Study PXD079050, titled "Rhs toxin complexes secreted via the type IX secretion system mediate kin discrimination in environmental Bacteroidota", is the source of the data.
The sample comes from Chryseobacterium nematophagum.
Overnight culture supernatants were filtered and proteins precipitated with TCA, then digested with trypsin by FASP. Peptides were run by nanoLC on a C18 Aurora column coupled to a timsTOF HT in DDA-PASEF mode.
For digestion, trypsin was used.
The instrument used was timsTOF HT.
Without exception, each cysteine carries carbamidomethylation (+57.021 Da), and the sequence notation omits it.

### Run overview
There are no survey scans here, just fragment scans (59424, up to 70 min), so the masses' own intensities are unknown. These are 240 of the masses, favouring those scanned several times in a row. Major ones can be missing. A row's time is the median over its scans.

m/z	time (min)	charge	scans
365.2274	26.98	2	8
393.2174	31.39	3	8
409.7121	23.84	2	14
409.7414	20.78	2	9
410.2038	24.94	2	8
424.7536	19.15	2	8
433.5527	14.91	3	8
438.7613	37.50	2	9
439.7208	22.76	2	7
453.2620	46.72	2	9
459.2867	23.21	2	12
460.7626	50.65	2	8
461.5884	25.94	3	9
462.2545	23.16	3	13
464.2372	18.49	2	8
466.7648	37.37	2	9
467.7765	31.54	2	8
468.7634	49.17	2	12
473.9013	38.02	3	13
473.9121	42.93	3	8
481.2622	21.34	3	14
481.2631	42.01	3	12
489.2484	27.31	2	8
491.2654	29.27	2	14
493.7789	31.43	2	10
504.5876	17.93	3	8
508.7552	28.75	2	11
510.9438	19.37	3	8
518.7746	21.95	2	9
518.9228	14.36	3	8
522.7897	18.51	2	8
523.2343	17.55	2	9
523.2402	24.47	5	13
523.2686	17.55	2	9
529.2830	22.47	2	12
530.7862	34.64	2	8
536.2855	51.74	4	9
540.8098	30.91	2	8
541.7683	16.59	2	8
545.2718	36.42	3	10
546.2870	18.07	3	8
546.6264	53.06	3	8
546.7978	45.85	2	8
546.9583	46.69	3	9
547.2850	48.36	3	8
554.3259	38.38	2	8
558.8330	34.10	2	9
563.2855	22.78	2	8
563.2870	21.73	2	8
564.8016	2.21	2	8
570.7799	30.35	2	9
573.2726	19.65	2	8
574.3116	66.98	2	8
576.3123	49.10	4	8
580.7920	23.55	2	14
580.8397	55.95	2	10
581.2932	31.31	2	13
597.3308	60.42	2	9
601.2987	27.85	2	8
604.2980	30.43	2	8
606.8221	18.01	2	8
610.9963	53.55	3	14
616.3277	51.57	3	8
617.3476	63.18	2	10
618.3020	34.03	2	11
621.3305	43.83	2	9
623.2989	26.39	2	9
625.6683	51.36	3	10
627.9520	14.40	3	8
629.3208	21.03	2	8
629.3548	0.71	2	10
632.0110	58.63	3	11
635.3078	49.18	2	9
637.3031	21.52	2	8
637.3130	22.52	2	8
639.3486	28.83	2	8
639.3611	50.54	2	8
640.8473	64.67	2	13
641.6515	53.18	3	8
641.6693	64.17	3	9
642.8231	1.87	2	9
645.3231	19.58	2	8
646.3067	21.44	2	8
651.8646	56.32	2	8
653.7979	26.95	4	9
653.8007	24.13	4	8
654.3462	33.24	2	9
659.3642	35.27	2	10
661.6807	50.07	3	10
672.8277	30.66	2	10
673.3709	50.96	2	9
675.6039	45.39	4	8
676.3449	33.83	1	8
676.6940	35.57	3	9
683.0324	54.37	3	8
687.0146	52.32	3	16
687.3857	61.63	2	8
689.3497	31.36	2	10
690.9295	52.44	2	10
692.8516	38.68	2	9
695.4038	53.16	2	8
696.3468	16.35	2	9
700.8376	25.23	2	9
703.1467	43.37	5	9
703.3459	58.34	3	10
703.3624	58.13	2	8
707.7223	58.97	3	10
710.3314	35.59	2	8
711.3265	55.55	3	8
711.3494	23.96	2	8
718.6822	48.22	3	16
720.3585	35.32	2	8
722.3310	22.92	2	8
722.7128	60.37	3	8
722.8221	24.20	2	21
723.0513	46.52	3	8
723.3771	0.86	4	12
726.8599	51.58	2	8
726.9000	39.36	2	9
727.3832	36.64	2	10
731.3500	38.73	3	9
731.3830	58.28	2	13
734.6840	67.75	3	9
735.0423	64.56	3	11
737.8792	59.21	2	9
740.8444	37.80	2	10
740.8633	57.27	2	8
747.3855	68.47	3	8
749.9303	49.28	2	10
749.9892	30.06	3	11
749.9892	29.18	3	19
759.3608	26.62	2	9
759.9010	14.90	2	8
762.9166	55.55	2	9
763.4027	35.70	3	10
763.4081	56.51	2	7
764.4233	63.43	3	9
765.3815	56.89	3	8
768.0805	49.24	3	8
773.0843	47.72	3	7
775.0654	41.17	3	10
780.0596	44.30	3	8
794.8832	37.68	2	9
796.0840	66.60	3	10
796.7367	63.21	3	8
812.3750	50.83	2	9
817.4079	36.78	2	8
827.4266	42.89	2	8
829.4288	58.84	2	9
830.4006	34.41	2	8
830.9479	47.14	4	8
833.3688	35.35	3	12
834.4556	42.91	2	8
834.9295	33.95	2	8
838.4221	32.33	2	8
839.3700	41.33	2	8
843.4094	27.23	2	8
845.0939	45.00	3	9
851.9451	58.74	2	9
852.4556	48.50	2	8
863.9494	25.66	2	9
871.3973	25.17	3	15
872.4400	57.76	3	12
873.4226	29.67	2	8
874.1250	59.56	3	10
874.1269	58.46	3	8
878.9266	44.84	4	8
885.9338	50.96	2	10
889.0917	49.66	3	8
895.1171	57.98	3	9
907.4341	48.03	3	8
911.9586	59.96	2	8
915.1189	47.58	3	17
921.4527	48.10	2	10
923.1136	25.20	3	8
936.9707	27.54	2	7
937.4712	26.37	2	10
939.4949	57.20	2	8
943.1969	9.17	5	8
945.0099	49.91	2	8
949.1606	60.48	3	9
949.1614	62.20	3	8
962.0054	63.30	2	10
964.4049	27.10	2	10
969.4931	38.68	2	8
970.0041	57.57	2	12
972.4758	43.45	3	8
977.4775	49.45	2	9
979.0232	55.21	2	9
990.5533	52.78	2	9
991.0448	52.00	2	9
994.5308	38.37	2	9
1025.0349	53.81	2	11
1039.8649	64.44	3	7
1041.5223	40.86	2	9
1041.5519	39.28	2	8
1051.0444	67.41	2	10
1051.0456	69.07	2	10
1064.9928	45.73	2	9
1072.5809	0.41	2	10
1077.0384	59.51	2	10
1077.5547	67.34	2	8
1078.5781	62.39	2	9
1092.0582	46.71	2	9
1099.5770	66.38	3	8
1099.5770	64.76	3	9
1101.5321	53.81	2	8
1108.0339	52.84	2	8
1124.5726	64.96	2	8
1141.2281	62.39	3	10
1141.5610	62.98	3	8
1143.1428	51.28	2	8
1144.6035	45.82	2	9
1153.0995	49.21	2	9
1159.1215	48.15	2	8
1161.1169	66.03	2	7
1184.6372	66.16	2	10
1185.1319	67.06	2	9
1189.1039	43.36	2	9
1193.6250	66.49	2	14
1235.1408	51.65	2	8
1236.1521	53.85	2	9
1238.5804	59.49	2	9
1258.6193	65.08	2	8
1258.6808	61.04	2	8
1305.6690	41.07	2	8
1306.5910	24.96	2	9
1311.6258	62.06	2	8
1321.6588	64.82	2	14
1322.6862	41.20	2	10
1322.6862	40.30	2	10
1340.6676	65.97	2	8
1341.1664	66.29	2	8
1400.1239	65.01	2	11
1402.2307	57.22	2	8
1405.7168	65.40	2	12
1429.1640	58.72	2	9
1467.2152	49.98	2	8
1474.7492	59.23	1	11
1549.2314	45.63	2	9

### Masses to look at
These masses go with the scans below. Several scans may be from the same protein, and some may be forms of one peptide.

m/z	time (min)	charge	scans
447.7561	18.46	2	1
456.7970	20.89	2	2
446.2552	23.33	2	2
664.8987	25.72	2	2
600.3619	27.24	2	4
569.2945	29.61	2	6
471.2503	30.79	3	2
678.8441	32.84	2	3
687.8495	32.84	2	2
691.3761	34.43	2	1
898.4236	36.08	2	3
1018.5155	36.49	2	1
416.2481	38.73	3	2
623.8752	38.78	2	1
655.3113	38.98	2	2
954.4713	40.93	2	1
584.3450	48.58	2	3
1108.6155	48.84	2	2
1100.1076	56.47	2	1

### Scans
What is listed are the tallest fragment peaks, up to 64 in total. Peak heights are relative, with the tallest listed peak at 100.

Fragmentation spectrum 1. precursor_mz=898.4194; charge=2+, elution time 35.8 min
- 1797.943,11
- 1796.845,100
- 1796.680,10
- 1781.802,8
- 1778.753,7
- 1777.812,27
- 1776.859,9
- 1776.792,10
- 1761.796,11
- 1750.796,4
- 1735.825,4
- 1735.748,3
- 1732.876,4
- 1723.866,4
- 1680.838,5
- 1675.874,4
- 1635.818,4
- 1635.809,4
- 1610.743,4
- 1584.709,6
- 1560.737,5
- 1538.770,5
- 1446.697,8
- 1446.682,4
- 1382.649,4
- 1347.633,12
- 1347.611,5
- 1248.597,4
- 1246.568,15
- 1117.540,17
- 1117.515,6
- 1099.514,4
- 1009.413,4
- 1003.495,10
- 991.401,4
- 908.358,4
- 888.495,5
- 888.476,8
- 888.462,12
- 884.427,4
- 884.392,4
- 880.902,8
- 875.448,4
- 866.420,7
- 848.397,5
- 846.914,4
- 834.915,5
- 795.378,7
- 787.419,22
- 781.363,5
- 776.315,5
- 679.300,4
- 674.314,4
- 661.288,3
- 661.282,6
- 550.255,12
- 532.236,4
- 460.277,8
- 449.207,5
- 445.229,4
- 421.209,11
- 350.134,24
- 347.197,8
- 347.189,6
Peaks accounted for:
347.19,y3
350.13,b3
421.21,a4
449.21,b4
460.28,y4
532.24,b5-18
550.26,b5
661.28,b6-18
674.31,y12^2+
679.30,b6
776.32,b7-17
781.36,y14^2+
787.42,y7
888.46,y8
908.36,b8
991.40,b9-18
1003.50,y9
1009.41,b9
1099.51,y10-18
1117.54,y10
1246.57,y11
1347.63,y12
1446.70,y13
Interpretation: SFDVTENDTPETLAEK (high)

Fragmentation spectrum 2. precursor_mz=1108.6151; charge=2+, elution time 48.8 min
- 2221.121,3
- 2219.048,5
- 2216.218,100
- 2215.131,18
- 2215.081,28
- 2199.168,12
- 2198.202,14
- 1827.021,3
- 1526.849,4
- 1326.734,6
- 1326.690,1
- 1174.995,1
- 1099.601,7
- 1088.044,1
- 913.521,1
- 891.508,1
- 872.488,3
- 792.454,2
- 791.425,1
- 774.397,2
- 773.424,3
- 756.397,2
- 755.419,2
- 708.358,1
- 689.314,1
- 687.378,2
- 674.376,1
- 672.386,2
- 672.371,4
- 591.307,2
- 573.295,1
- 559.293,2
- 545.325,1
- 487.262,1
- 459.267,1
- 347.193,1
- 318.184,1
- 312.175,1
Peaks accounted for:
347.19,y3
487.26,b4-17
545.33,y5
573.30,b5-18
591.31,b5
672.37,b6-18
755.42,y14-17^2+
773.42,b7-18
774.40,b7-17
791.43,b7
872.49,b8-18
913.52,y17^2+
1099.60,p-18^2+
1326.73,y12
1526.85,y14
2216.22,p
Interpretation: QYVLSVTVPNEVVDKVVAEK (fairly high)

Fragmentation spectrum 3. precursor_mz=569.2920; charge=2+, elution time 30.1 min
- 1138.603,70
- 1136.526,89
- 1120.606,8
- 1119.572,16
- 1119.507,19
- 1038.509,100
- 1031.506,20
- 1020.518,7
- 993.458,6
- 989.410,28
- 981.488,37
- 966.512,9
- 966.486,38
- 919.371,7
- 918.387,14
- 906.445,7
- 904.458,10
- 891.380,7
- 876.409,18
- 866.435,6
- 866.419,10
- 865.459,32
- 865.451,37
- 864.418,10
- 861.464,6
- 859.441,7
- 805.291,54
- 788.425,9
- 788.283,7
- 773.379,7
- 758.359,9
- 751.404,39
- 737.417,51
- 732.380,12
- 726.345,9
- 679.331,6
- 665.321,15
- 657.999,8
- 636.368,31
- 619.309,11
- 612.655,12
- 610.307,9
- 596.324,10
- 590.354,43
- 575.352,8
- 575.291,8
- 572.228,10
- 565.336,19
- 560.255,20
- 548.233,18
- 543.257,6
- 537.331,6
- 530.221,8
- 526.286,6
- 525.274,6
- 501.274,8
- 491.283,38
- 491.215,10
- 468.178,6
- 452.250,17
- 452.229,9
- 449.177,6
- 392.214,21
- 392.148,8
Peaks accounted for:
392.21,y4
491.22,internal-DEFV
491.28,y5
530.22,b5-18
548.23,b5
590.35,y6
737.42,y7
981.49,y9
1038.51,y10
Interpretation: VGDEFVVSSAK (high)

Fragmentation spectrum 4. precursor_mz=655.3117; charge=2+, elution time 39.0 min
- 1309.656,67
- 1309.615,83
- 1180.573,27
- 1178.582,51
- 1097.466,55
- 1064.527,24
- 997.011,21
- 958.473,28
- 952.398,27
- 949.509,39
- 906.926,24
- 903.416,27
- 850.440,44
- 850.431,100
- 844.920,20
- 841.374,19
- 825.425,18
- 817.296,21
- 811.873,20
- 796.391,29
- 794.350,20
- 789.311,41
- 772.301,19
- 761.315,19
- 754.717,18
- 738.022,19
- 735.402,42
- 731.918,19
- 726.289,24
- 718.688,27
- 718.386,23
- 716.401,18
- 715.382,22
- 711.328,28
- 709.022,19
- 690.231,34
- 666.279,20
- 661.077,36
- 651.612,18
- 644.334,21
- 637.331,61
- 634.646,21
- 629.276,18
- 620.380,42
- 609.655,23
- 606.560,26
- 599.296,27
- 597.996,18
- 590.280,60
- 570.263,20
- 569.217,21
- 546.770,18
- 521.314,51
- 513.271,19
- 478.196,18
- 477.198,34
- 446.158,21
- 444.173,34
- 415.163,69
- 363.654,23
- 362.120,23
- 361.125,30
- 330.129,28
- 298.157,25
Peaks accounted for:
330.13,internal-DVD
444.17,internal-NDVD
477.20,internal-DDVF
521.31,y4
620.38,y5
690.23,b6
718.39,y6-17
735.40,y6
761.32,a7
789.31,b7
850.43,y7
949.51,y8
1064.53,y9
1178.58,y10
1309.62,p
Interpretation: MNDVDDVFLKN (high)

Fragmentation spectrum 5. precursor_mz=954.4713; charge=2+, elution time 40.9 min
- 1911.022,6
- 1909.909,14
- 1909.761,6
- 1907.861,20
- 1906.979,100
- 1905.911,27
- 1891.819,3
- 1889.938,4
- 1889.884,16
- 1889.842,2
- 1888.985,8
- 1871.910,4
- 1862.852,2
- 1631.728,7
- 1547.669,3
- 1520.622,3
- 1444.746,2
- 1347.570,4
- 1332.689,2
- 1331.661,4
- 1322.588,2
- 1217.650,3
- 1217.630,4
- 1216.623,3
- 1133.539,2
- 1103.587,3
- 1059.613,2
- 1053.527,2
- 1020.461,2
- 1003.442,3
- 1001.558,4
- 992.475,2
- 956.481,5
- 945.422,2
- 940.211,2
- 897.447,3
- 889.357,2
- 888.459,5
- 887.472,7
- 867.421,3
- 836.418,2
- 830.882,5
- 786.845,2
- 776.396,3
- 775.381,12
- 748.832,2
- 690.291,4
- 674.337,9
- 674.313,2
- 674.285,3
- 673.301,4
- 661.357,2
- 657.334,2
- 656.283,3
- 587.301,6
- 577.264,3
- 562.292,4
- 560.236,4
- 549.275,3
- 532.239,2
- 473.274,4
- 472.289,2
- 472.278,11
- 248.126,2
Peaks accounted for:
472.28,y4
560.24,b5-17
577.26,b5
587.30,y5
657.33,y12-18^2+
673.30,b6-18
674.29,b6-17
674.34,y6
775.38,y7
888.46,y8
889.36,b8-18
1001.56,y9
1003.44,b9-17
1020.46,b9
1133.54,b10
1217.63,y11
1331.66,y12
1444.75,y13
Interpretation: GYENLNSELLTSDPVEK (high)

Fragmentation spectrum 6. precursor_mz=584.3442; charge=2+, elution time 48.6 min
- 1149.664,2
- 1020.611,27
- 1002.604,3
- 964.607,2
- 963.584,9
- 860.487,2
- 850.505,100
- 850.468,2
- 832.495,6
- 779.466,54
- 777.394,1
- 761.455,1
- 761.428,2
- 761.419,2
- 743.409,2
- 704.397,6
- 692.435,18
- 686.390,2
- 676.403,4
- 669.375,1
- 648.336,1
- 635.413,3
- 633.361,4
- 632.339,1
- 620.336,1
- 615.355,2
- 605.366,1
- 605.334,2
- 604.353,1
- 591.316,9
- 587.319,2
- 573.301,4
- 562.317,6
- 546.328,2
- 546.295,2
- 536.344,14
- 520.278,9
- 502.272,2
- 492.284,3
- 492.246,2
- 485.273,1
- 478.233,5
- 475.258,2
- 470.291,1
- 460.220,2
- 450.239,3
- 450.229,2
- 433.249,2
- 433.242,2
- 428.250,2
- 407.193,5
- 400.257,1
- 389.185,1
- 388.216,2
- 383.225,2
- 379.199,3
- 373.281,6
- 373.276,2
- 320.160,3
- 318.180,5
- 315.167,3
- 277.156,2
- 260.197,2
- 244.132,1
Peaks accounted for:
244.13,internal-SGV
260.20,y2
277.16,internal-YL
315.17,internal-ASGV
318.18,b3
320.16,internal-GVY
373.28,y3
407.19,internal-SGVY
433.24,internal-GVYL
536.34,y4
632.34,b7
635.41,y5
692.44,y6
761.46,y7-18
777.39,b8-18
779.47,y7
832.50,y8-18
850.51,y8
963.58,y9
1002.60,y10-18
1020.61,y10
Interpretation: FGIASGVYLLK (high)

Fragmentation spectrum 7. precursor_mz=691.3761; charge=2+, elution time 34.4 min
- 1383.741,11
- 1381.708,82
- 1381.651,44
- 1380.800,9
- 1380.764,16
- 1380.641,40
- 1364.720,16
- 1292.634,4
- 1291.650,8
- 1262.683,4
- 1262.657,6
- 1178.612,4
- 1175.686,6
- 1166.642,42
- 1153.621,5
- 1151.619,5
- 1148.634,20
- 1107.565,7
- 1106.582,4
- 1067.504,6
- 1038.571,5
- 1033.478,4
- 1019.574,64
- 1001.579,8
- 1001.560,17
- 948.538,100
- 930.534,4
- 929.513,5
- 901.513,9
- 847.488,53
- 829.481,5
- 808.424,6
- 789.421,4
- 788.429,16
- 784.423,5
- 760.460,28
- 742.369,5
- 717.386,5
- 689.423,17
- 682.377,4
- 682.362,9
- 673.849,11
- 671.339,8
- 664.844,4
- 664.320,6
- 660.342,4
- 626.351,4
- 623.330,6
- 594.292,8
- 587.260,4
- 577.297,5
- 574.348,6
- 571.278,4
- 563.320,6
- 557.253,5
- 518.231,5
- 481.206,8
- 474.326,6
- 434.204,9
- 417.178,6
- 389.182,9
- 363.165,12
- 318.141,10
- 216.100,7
Peaks accounted for:
216.10,b2
363.17,b3
417.18,b4-17
434.20,b4
474.33,y4
518.23,b5-17
682.36,p-18^2+
689.42,y6
760.46,y7
829.48,y8-18
847.49,y8
930.53,y9-18
948.54,y9
1001.56,y10-18
1019.57,y10
1148.63,y11-18
1166.64,y11
1262.68,y12-18
Interpretation: TNFATSANTTLLK (high)

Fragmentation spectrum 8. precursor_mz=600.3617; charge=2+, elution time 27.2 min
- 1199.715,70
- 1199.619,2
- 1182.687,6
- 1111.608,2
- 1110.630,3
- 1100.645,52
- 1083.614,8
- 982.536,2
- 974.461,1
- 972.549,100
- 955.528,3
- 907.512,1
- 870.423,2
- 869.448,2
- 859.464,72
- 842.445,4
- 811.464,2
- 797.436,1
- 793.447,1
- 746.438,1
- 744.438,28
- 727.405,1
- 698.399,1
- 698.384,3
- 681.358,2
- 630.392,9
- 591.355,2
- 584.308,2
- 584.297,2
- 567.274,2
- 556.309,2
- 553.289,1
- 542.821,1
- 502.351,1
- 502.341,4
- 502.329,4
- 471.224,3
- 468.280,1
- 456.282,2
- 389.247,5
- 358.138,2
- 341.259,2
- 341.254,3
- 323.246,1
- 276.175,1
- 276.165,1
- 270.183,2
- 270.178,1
Peaks accounted for:
276.17,y2
323.25,b3-18
341.25,b3
358.14,internal-DNQ
389.25,y3
456.28,b4
502.33,y4
553.29,b5-17
591.36,p-18^2+
630.39,y5
681.36,b6-17
698.38,b6
727.41,y6-17
744.44,y6
793.45,b7-18
811.46,b7
842.45,y7-17
859.46,y7
907.51,b8-17
955.53,y8-17
972.55,y8
1083.61,y9-17
1100.65,y9
1199.72,p
Interpretation: VKIDNQIITR (high)

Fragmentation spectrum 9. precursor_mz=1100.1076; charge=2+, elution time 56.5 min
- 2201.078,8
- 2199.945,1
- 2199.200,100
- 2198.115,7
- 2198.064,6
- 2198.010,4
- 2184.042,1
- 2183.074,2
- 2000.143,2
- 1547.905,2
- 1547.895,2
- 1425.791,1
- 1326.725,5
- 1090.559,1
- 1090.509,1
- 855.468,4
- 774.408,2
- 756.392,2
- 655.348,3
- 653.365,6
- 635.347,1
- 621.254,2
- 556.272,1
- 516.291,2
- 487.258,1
Peaks accounted for:
487.26,b4
556.27,b5-18
655.35,b6-18
756.39,b7-18
774.41,b7
855.47,b8-18
1326.73,y12
1425.79,y13
2199.20,p
Interpretation: (pyro)-QYVLSVTVPNEVVDKVVAEK (low)

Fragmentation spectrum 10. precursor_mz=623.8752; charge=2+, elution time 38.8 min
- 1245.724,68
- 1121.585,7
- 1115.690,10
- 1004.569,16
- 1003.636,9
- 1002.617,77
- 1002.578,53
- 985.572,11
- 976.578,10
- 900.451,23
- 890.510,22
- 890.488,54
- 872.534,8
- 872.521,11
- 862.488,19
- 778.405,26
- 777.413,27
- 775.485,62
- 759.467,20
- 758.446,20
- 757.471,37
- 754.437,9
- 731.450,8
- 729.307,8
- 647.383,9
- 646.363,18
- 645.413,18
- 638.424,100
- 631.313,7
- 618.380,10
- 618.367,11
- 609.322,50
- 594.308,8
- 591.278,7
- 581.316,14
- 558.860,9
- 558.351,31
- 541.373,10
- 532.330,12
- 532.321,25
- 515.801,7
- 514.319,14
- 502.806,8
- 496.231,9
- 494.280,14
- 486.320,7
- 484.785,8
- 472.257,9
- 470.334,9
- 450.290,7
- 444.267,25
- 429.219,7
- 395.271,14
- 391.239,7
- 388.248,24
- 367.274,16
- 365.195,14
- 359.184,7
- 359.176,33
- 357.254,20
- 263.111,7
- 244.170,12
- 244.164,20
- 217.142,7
Peaks accounted for:
244.16,y2
357.25,y3
359.18,b3
365.20,internal-NIH
388.25,y7^2+
444.27,a4
470.33,y4
472.26,b4
541.37,y5
558.35,y10^2+
609.32,b5
638.42,y6
758.45,y7-17
775.49,y7
777.41,b7
890.49,b8
985.57,b9-18
1002.62,y9
1115.69,y10
Interpretation: MINIHPALLPK (high)

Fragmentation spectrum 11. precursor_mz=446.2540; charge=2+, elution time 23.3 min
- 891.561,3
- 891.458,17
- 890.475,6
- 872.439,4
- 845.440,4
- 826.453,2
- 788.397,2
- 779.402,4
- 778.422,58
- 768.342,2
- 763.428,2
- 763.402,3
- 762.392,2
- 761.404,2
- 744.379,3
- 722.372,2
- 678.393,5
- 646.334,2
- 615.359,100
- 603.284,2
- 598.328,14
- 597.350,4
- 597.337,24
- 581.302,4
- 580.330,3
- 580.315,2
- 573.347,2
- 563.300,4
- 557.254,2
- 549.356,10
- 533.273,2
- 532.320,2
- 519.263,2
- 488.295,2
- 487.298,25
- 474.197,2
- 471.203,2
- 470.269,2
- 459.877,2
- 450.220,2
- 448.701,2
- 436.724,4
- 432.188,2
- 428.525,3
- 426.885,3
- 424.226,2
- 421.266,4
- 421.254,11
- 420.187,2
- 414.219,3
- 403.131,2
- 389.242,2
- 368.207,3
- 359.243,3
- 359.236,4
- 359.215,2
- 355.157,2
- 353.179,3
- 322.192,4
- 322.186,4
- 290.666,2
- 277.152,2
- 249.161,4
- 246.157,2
Peaks accounted for:
246.16,y2
249.16,a2
277.15,b2
359.24,y3
420.19,internal-YQQ
470.27,y4-17
487.30,y4
533.27,b4
598.33,y5-17
615.36,y5
778.42,y6
Interpretation: LYQQLAR (high)

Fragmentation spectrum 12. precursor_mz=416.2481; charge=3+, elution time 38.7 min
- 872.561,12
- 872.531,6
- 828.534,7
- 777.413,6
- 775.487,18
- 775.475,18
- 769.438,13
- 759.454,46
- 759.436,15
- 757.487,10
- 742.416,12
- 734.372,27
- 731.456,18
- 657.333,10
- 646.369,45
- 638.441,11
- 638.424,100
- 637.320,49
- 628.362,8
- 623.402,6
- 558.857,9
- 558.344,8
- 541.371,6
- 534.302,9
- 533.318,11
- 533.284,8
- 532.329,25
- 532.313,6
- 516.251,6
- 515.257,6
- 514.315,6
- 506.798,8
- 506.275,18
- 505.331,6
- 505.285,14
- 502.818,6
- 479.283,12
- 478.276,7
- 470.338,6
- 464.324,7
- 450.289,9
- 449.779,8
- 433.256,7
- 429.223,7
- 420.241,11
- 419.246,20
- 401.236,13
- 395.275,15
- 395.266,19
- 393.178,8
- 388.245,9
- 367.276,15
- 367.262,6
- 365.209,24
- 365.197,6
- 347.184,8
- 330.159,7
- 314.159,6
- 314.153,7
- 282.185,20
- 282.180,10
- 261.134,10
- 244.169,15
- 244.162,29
The same neutral mass as scan 10, in a different charge state and at about the same time. Recurring here: that scan's b7, y2, y4, y5, y6, y7, y7^2+ and y10^2+.
Peaks accounted for:
244.16,y2
282.18,internal-PAL
388.25,y7^2+
395.27,internal-PALL
470.34,y4
478.28,internal-INIH
541.37,y5
558.34,y10^2+
638.42,y6
775.49,y7
777.41,b7
Interpretation: MINIHPALLPK (high)

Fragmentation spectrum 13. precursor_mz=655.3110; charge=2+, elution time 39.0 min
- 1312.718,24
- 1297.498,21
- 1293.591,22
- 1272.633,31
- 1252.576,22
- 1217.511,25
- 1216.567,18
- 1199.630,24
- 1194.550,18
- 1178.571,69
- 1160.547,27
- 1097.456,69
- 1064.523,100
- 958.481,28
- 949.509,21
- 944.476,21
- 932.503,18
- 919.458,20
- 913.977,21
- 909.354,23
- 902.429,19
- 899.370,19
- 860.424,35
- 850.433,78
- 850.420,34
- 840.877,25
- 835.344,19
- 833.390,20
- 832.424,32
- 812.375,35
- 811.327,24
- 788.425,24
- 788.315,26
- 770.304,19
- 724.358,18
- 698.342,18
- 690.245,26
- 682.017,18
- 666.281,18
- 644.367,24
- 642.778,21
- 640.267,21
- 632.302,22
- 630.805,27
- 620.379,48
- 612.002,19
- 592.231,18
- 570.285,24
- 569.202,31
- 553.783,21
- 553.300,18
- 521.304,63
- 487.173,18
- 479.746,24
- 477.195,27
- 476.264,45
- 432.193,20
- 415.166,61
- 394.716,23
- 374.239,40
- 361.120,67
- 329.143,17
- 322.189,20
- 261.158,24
The same precursor as scan 4 and at about the same time. The peaks in common include that scan's b6, y4, y5, y7, y8, y9 and y10.
Peaks accounted for:
261.16,y2
361.12,b3
374.24,y3
521.30,y4
620.38,y5
690.25,b6
832.42,y7-18
833.39,y7-17
850.43,y7
949.51,y8
1064.52,y9
1160.55,b10-17
1178.57,y10
Interpretation: MNDVDDVFLKN (high)

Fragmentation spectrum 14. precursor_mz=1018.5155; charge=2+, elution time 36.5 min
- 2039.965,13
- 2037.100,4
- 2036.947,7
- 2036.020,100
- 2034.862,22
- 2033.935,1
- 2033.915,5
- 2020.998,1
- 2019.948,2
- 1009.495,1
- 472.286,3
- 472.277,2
Peaks accounted for:
472.28,y4
1009.50,p-18^2+
2036.02,p
Interpretation: KGYENLNSELLTSDPVEK (low)

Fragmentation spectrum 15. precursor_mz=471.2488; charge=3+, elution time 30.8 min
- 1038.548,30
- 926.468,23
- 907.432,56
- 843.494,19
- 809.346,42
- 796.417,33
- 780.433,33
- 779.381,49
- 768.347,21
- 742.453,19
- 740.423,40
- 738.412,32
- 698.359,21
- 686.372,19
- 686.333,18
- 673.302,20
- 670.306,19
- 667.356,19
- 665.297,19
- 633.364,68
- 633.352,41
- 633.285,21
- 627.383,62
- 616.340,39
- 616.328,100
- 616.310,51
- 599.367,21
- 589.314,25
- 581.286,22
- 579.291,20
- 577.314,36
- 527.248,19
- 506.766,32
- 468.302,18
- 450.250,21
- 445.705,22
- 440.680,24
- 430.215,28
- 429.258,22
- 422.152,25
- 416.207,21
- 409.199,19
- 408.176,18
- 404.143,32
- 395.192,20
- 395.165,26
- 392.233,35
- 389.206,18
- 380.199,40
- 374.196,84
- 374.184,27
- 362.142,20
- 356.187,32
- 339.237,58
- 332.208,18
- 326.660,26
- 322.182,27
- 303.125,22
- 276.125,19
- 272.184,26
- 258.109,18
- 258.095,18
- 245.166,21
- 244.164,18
Peaks accounted for:
244.16,y2
356.19,b3-18
374.20,b3
404.14,internal-EYE-18
422.15,internal-EYE
445.71,b7-18^2+
616.33,b5
616.34,y5-17
633.36,y5
779.38,b6
796.42,y6
1038.55,y8
Interpretation: VHHIEYEIFPK (fairly high)

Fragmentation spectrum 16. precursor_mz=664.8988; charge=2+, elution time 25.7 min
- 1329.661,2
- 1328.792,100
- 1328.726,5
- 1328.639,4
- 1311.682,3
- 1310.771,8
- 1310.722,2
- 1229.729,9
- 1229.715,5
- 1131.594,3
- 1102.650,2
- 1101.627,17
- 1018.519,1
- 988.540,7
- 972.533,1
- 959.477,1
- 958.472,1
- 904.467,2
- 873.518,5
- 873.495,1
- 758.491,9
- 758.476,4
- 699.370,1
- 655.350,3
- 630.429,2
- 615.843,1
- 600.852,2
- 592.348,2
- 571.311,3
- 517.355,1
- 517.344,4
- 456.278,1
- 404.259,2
Compared with scan 8, the neutral mass is about 129.07 Da heavier. Recurring here: scan 8's b4. Shifted by that mass: that scan's y6 to 873.52 (y7 here), y7 to 988.54 (y8 here), y8 to 1101.63 (y9 here), y9 to 1229.72 (y10 here).
Peaks accounted for:
404.26,y3
456.28,b4
517.34,y4
571.31,b5
630.43,y5
699.37,b6
758.49,y6
873.52,y7
988.54,y8
1101.63,y9
1229.72,y10
1328.79,p
Interpretation: VKIDN(deam)QIITRK (high)

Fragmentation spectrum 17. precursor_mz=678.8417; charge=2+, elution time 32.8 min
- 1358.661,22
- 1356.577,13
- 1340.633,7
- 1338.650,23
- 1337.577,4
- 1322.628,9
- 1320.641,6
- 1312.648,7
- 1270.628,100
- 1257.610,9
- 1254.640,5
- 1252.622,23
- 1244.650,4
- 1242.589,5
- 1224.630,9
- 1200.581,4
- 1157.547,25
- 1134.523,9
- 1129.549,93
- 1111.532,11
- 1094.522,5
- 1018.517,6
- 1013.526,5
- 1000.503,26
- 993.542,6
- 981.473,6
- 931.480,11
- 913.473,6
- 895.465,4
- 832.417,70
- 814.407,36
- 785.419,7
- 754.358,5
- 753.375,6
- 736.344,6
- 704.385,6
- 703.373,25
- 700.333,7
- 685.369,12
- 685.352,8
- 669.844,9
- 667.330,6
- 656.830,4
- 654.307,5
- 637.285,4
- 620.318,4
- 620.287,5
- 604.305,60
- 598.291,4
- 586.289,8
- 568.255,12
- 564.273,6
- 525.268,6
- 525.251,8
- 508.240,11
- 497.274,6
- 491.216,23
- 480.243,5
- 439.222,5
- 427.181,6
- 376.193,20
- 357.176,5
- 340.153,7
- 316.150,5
Peaks accounted for:
340.15,b3-17
357.18,b3
376.19,y4
427.18,internal-ES(-h2o)VE
491.22,y5
497.27,a5
508.24,b5-17
525.27,b5
586.29,y6-18
604.31,y6
637.29,b6-17
654.31,b6
685.37,y7-18
703.37,y7
736.34,b7-17
753.38,b7
814.41,y8-18
832.42,y8
913.47,y9-18
931.48,y9
1000.50,y10
1111.53,y11-18
1129.55,y11
1224.63,y12-18
Interpretation: NIES(-h2o)VEVIDGSGR (medium); alternatively NIESVE(-h2o)VIDGSGR (very low)
The site of the modification is ambiguous.

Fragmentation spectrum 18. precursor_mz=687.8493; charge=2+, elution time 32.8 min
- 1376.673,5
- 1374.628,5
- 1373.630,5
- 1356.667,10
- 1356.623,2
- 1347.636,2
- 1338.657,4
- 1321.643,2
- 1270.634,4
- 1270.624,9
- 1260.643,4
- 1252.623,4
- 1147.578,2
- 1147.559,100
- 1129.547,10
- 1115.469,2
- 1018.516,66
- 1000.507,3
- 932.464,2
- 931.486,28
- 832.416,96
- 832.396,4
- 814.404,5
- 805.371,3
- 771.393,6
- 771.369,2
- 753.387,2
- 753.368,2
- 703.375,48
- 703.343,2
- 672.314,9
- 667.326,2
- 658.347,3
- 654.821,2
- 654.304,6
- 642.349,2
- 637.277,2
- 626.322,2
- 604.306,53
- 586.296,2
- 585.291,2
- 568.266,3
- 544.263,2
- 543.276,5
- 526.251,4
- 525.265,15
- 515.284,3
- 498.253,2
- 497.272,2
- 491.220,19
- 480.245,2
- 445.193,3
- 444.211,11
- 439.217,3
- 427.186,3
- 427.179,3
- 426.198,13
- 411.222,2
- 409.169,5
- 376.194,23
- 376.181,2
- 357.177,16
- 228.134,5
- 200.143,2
Peaks accounted for:
200.14,a2
228.13,b2
357.18,b3
376.19,y4
426.20,b4-18
427.18,b4-17
444.21,b4
445.19,internal-ESVE
491.22,y5
515.28,a5
525.27,b5-18
526.25,b5-17
543.28,b5
586.30,y6-18
604.31,y6
654.30,b6-18
672.31,b6
703.38,y7
753.39,b7-18
771.39,b7
814.40,y8-18
832.42,y8
931.49,y9
1000.51,y10-18
1018.52,y10
1129.55,y11-18
1147.56,y11
1260.64,y12
Interpretation: NIESVEVIDGSGR (high)

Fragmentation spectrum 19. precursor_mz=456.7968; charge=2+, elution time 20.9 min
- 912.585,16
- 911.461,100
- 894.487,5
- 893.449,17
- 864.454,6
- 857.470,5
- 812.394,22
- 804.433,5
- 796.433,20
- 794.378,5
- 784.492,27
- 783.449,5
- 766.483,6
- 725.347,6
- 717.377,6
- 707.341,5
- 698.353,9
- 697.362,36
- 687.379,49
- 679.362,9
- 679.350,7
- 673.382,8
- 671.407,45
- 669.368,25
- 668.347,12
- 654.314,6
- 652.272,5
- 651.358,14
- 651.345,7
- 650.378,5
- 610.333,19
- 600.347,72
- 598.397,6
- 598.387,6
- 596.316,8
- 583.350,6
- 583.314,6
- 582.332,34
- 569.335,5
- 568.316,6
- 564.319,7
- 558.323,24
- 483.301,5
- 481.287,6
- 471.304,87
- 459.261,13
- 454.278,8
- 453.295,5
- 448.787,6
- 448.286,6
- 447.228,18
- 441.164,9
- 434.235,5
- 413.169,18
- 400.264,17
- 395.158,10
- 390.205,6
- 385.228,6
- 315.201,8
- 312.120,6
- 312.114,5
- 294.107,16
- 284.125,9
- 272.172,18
Peaks accounted for:
315.20,y3
448.29,p-17^2+
448.79,p-17^2+ isotope
459.26,y5
558.32,y6
598.40,b6
671.41,y7
766.48,b8
784.49,y8
912.59,p
Interpretation: KLIVGSPAK (fairly high)

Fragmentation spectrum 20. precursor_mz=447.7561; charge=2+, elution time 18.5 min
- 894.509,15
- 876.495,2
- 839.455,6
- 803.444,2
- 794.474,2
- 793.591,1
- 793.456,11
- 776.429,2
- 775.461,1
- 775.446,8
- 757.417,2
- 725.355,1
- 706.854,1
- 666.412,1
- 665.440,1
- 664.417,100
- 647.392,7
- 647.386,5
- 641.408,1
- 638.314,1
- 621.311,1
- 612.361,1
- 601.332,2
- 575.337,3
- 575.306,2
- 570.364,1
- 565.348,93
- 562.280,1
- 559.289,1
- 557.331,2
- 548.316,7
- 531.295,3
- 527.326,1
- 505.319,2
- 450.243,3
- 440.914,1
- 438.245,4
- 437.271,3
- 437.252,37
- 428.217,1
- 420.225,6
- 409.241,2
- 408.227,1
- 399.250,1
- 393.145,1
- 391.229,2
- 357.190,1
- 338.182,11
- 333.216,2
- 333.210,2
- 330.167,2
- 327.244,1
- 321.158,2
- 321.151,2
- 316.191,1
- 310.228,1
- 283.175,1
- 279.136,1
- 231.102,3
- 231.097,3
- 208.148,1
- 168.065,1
Peaks accounted for:
231.10,b2
283.18,y4^2+
321.16,y2-17
330.17,b3
338.18,y2
420.23,y3-17
437.25,y3
548.32,y4-17
557.33,b5
565.35,y4
647.39,y5-17
664.42,y5
775.45,y6-18
776.43,y6-17
793.46,y6
894.51,p
Interpretation: TEVKVYR (high)

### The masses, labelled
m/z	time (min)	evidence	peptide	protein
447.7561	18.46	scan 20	TEVKVYR	T9SS C-terminal target domain-containing protein (A0A3M7LFJ5)
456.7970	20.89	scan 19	KLIVGSPAK	Transferase hexapeptide repeat family protein (A0A3M7LEE9)
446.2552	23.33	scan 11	LYQQLAR	Transferase hexapeptide repeat family protein (A0A3M7LEE9)
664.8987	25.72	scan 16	VKIDN(deam)QIITRK	T9SS C-terminal target domain-containing protein (A0A3M7LFJ5)
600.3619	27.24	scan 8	VKIDNQIITR	T9SS C-terminal target domain-containing protein (A0A3M7LFJ5)
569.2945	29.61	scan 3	VGDEFVVSSAK	T9SS C-terminal target domain-containing protein (A0A3M7LFJ5)
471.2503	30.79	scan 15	VHHIEYEIFPK	purN
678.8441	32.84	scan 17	NIES(-h2o)VEVIDGSGR (uncertain)	T9SS C-terminal target domain-containing protein (A0A3M7LFJ5), if the peptide is right
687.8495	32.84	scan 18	NIESVEVIDGSGR	T9SS C-terminal target domain-containing protein (A0A3M7LFJ5)
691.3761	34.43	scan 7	TNFATSANTTLLK	T9SS C-terminal target domain-containing protein (A0A3M7LFJ5)
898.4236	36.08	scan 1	SFDVTENDTPETLAEK	purN
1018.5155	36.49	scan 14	KGYENLNSELLTSDPVEK (uncertain)	Lipoprotein (A0A3M7L5T9), if the peptide is right
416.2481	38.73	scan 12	MINIHPALLPK	purN
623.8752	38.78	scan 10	MINIHPALLPK	purN
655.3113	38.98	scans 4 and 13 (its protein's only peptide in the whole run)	MNDVDDVFLKN	GNAT family N-acetyltransferase (A0A3M7TB72) (rests on one peptide)
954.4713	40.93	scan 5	GYENLNSELLTSDPVEK	Lipoprotein (A0A3M7L5T9)
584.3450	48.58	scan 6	FGIASGVYLLK	T9SS C-terminal target domain-containing protein (A0A3M7LFJ5)
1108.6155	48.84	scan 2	QYVLSVTVPNEVVDKVVAEK	SnoaL-like domain-containing protein (A0A3M7LCG9)
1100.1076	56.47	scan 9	(pyro)-QYVLSVTVPNEVVDKVVAEK (uncertain)	SnoaL-like domain-containing protein (A0A3M7LCG9), if the peptide is right

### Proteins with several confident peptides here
- Scans 1, 10, 12 and 15: 3 peptides of Phosphoribosylglycinamide formyltransferase (purN, A0A3M7LE60). These scans cover residues 99-109 and 153-179 of its 187 residues.
- Scans 3, 6, 7, 8, 16, 18 and 20: 7 peptides of T9SS C-terminal target domain-containing protein (D1632_04965, A0A3M7LFJ5). These scans cover residues 82-94, 737-767 and 782-803 of its 806 residues. Scan 17 may belong here too.
- Scans 11 and 19: 2 peptides of Transferase hexapeptide repeat family protein (D1632_04605, A0A3M7LEE9). These scans cover residues 131-139 and 158-164 of its 197 residues.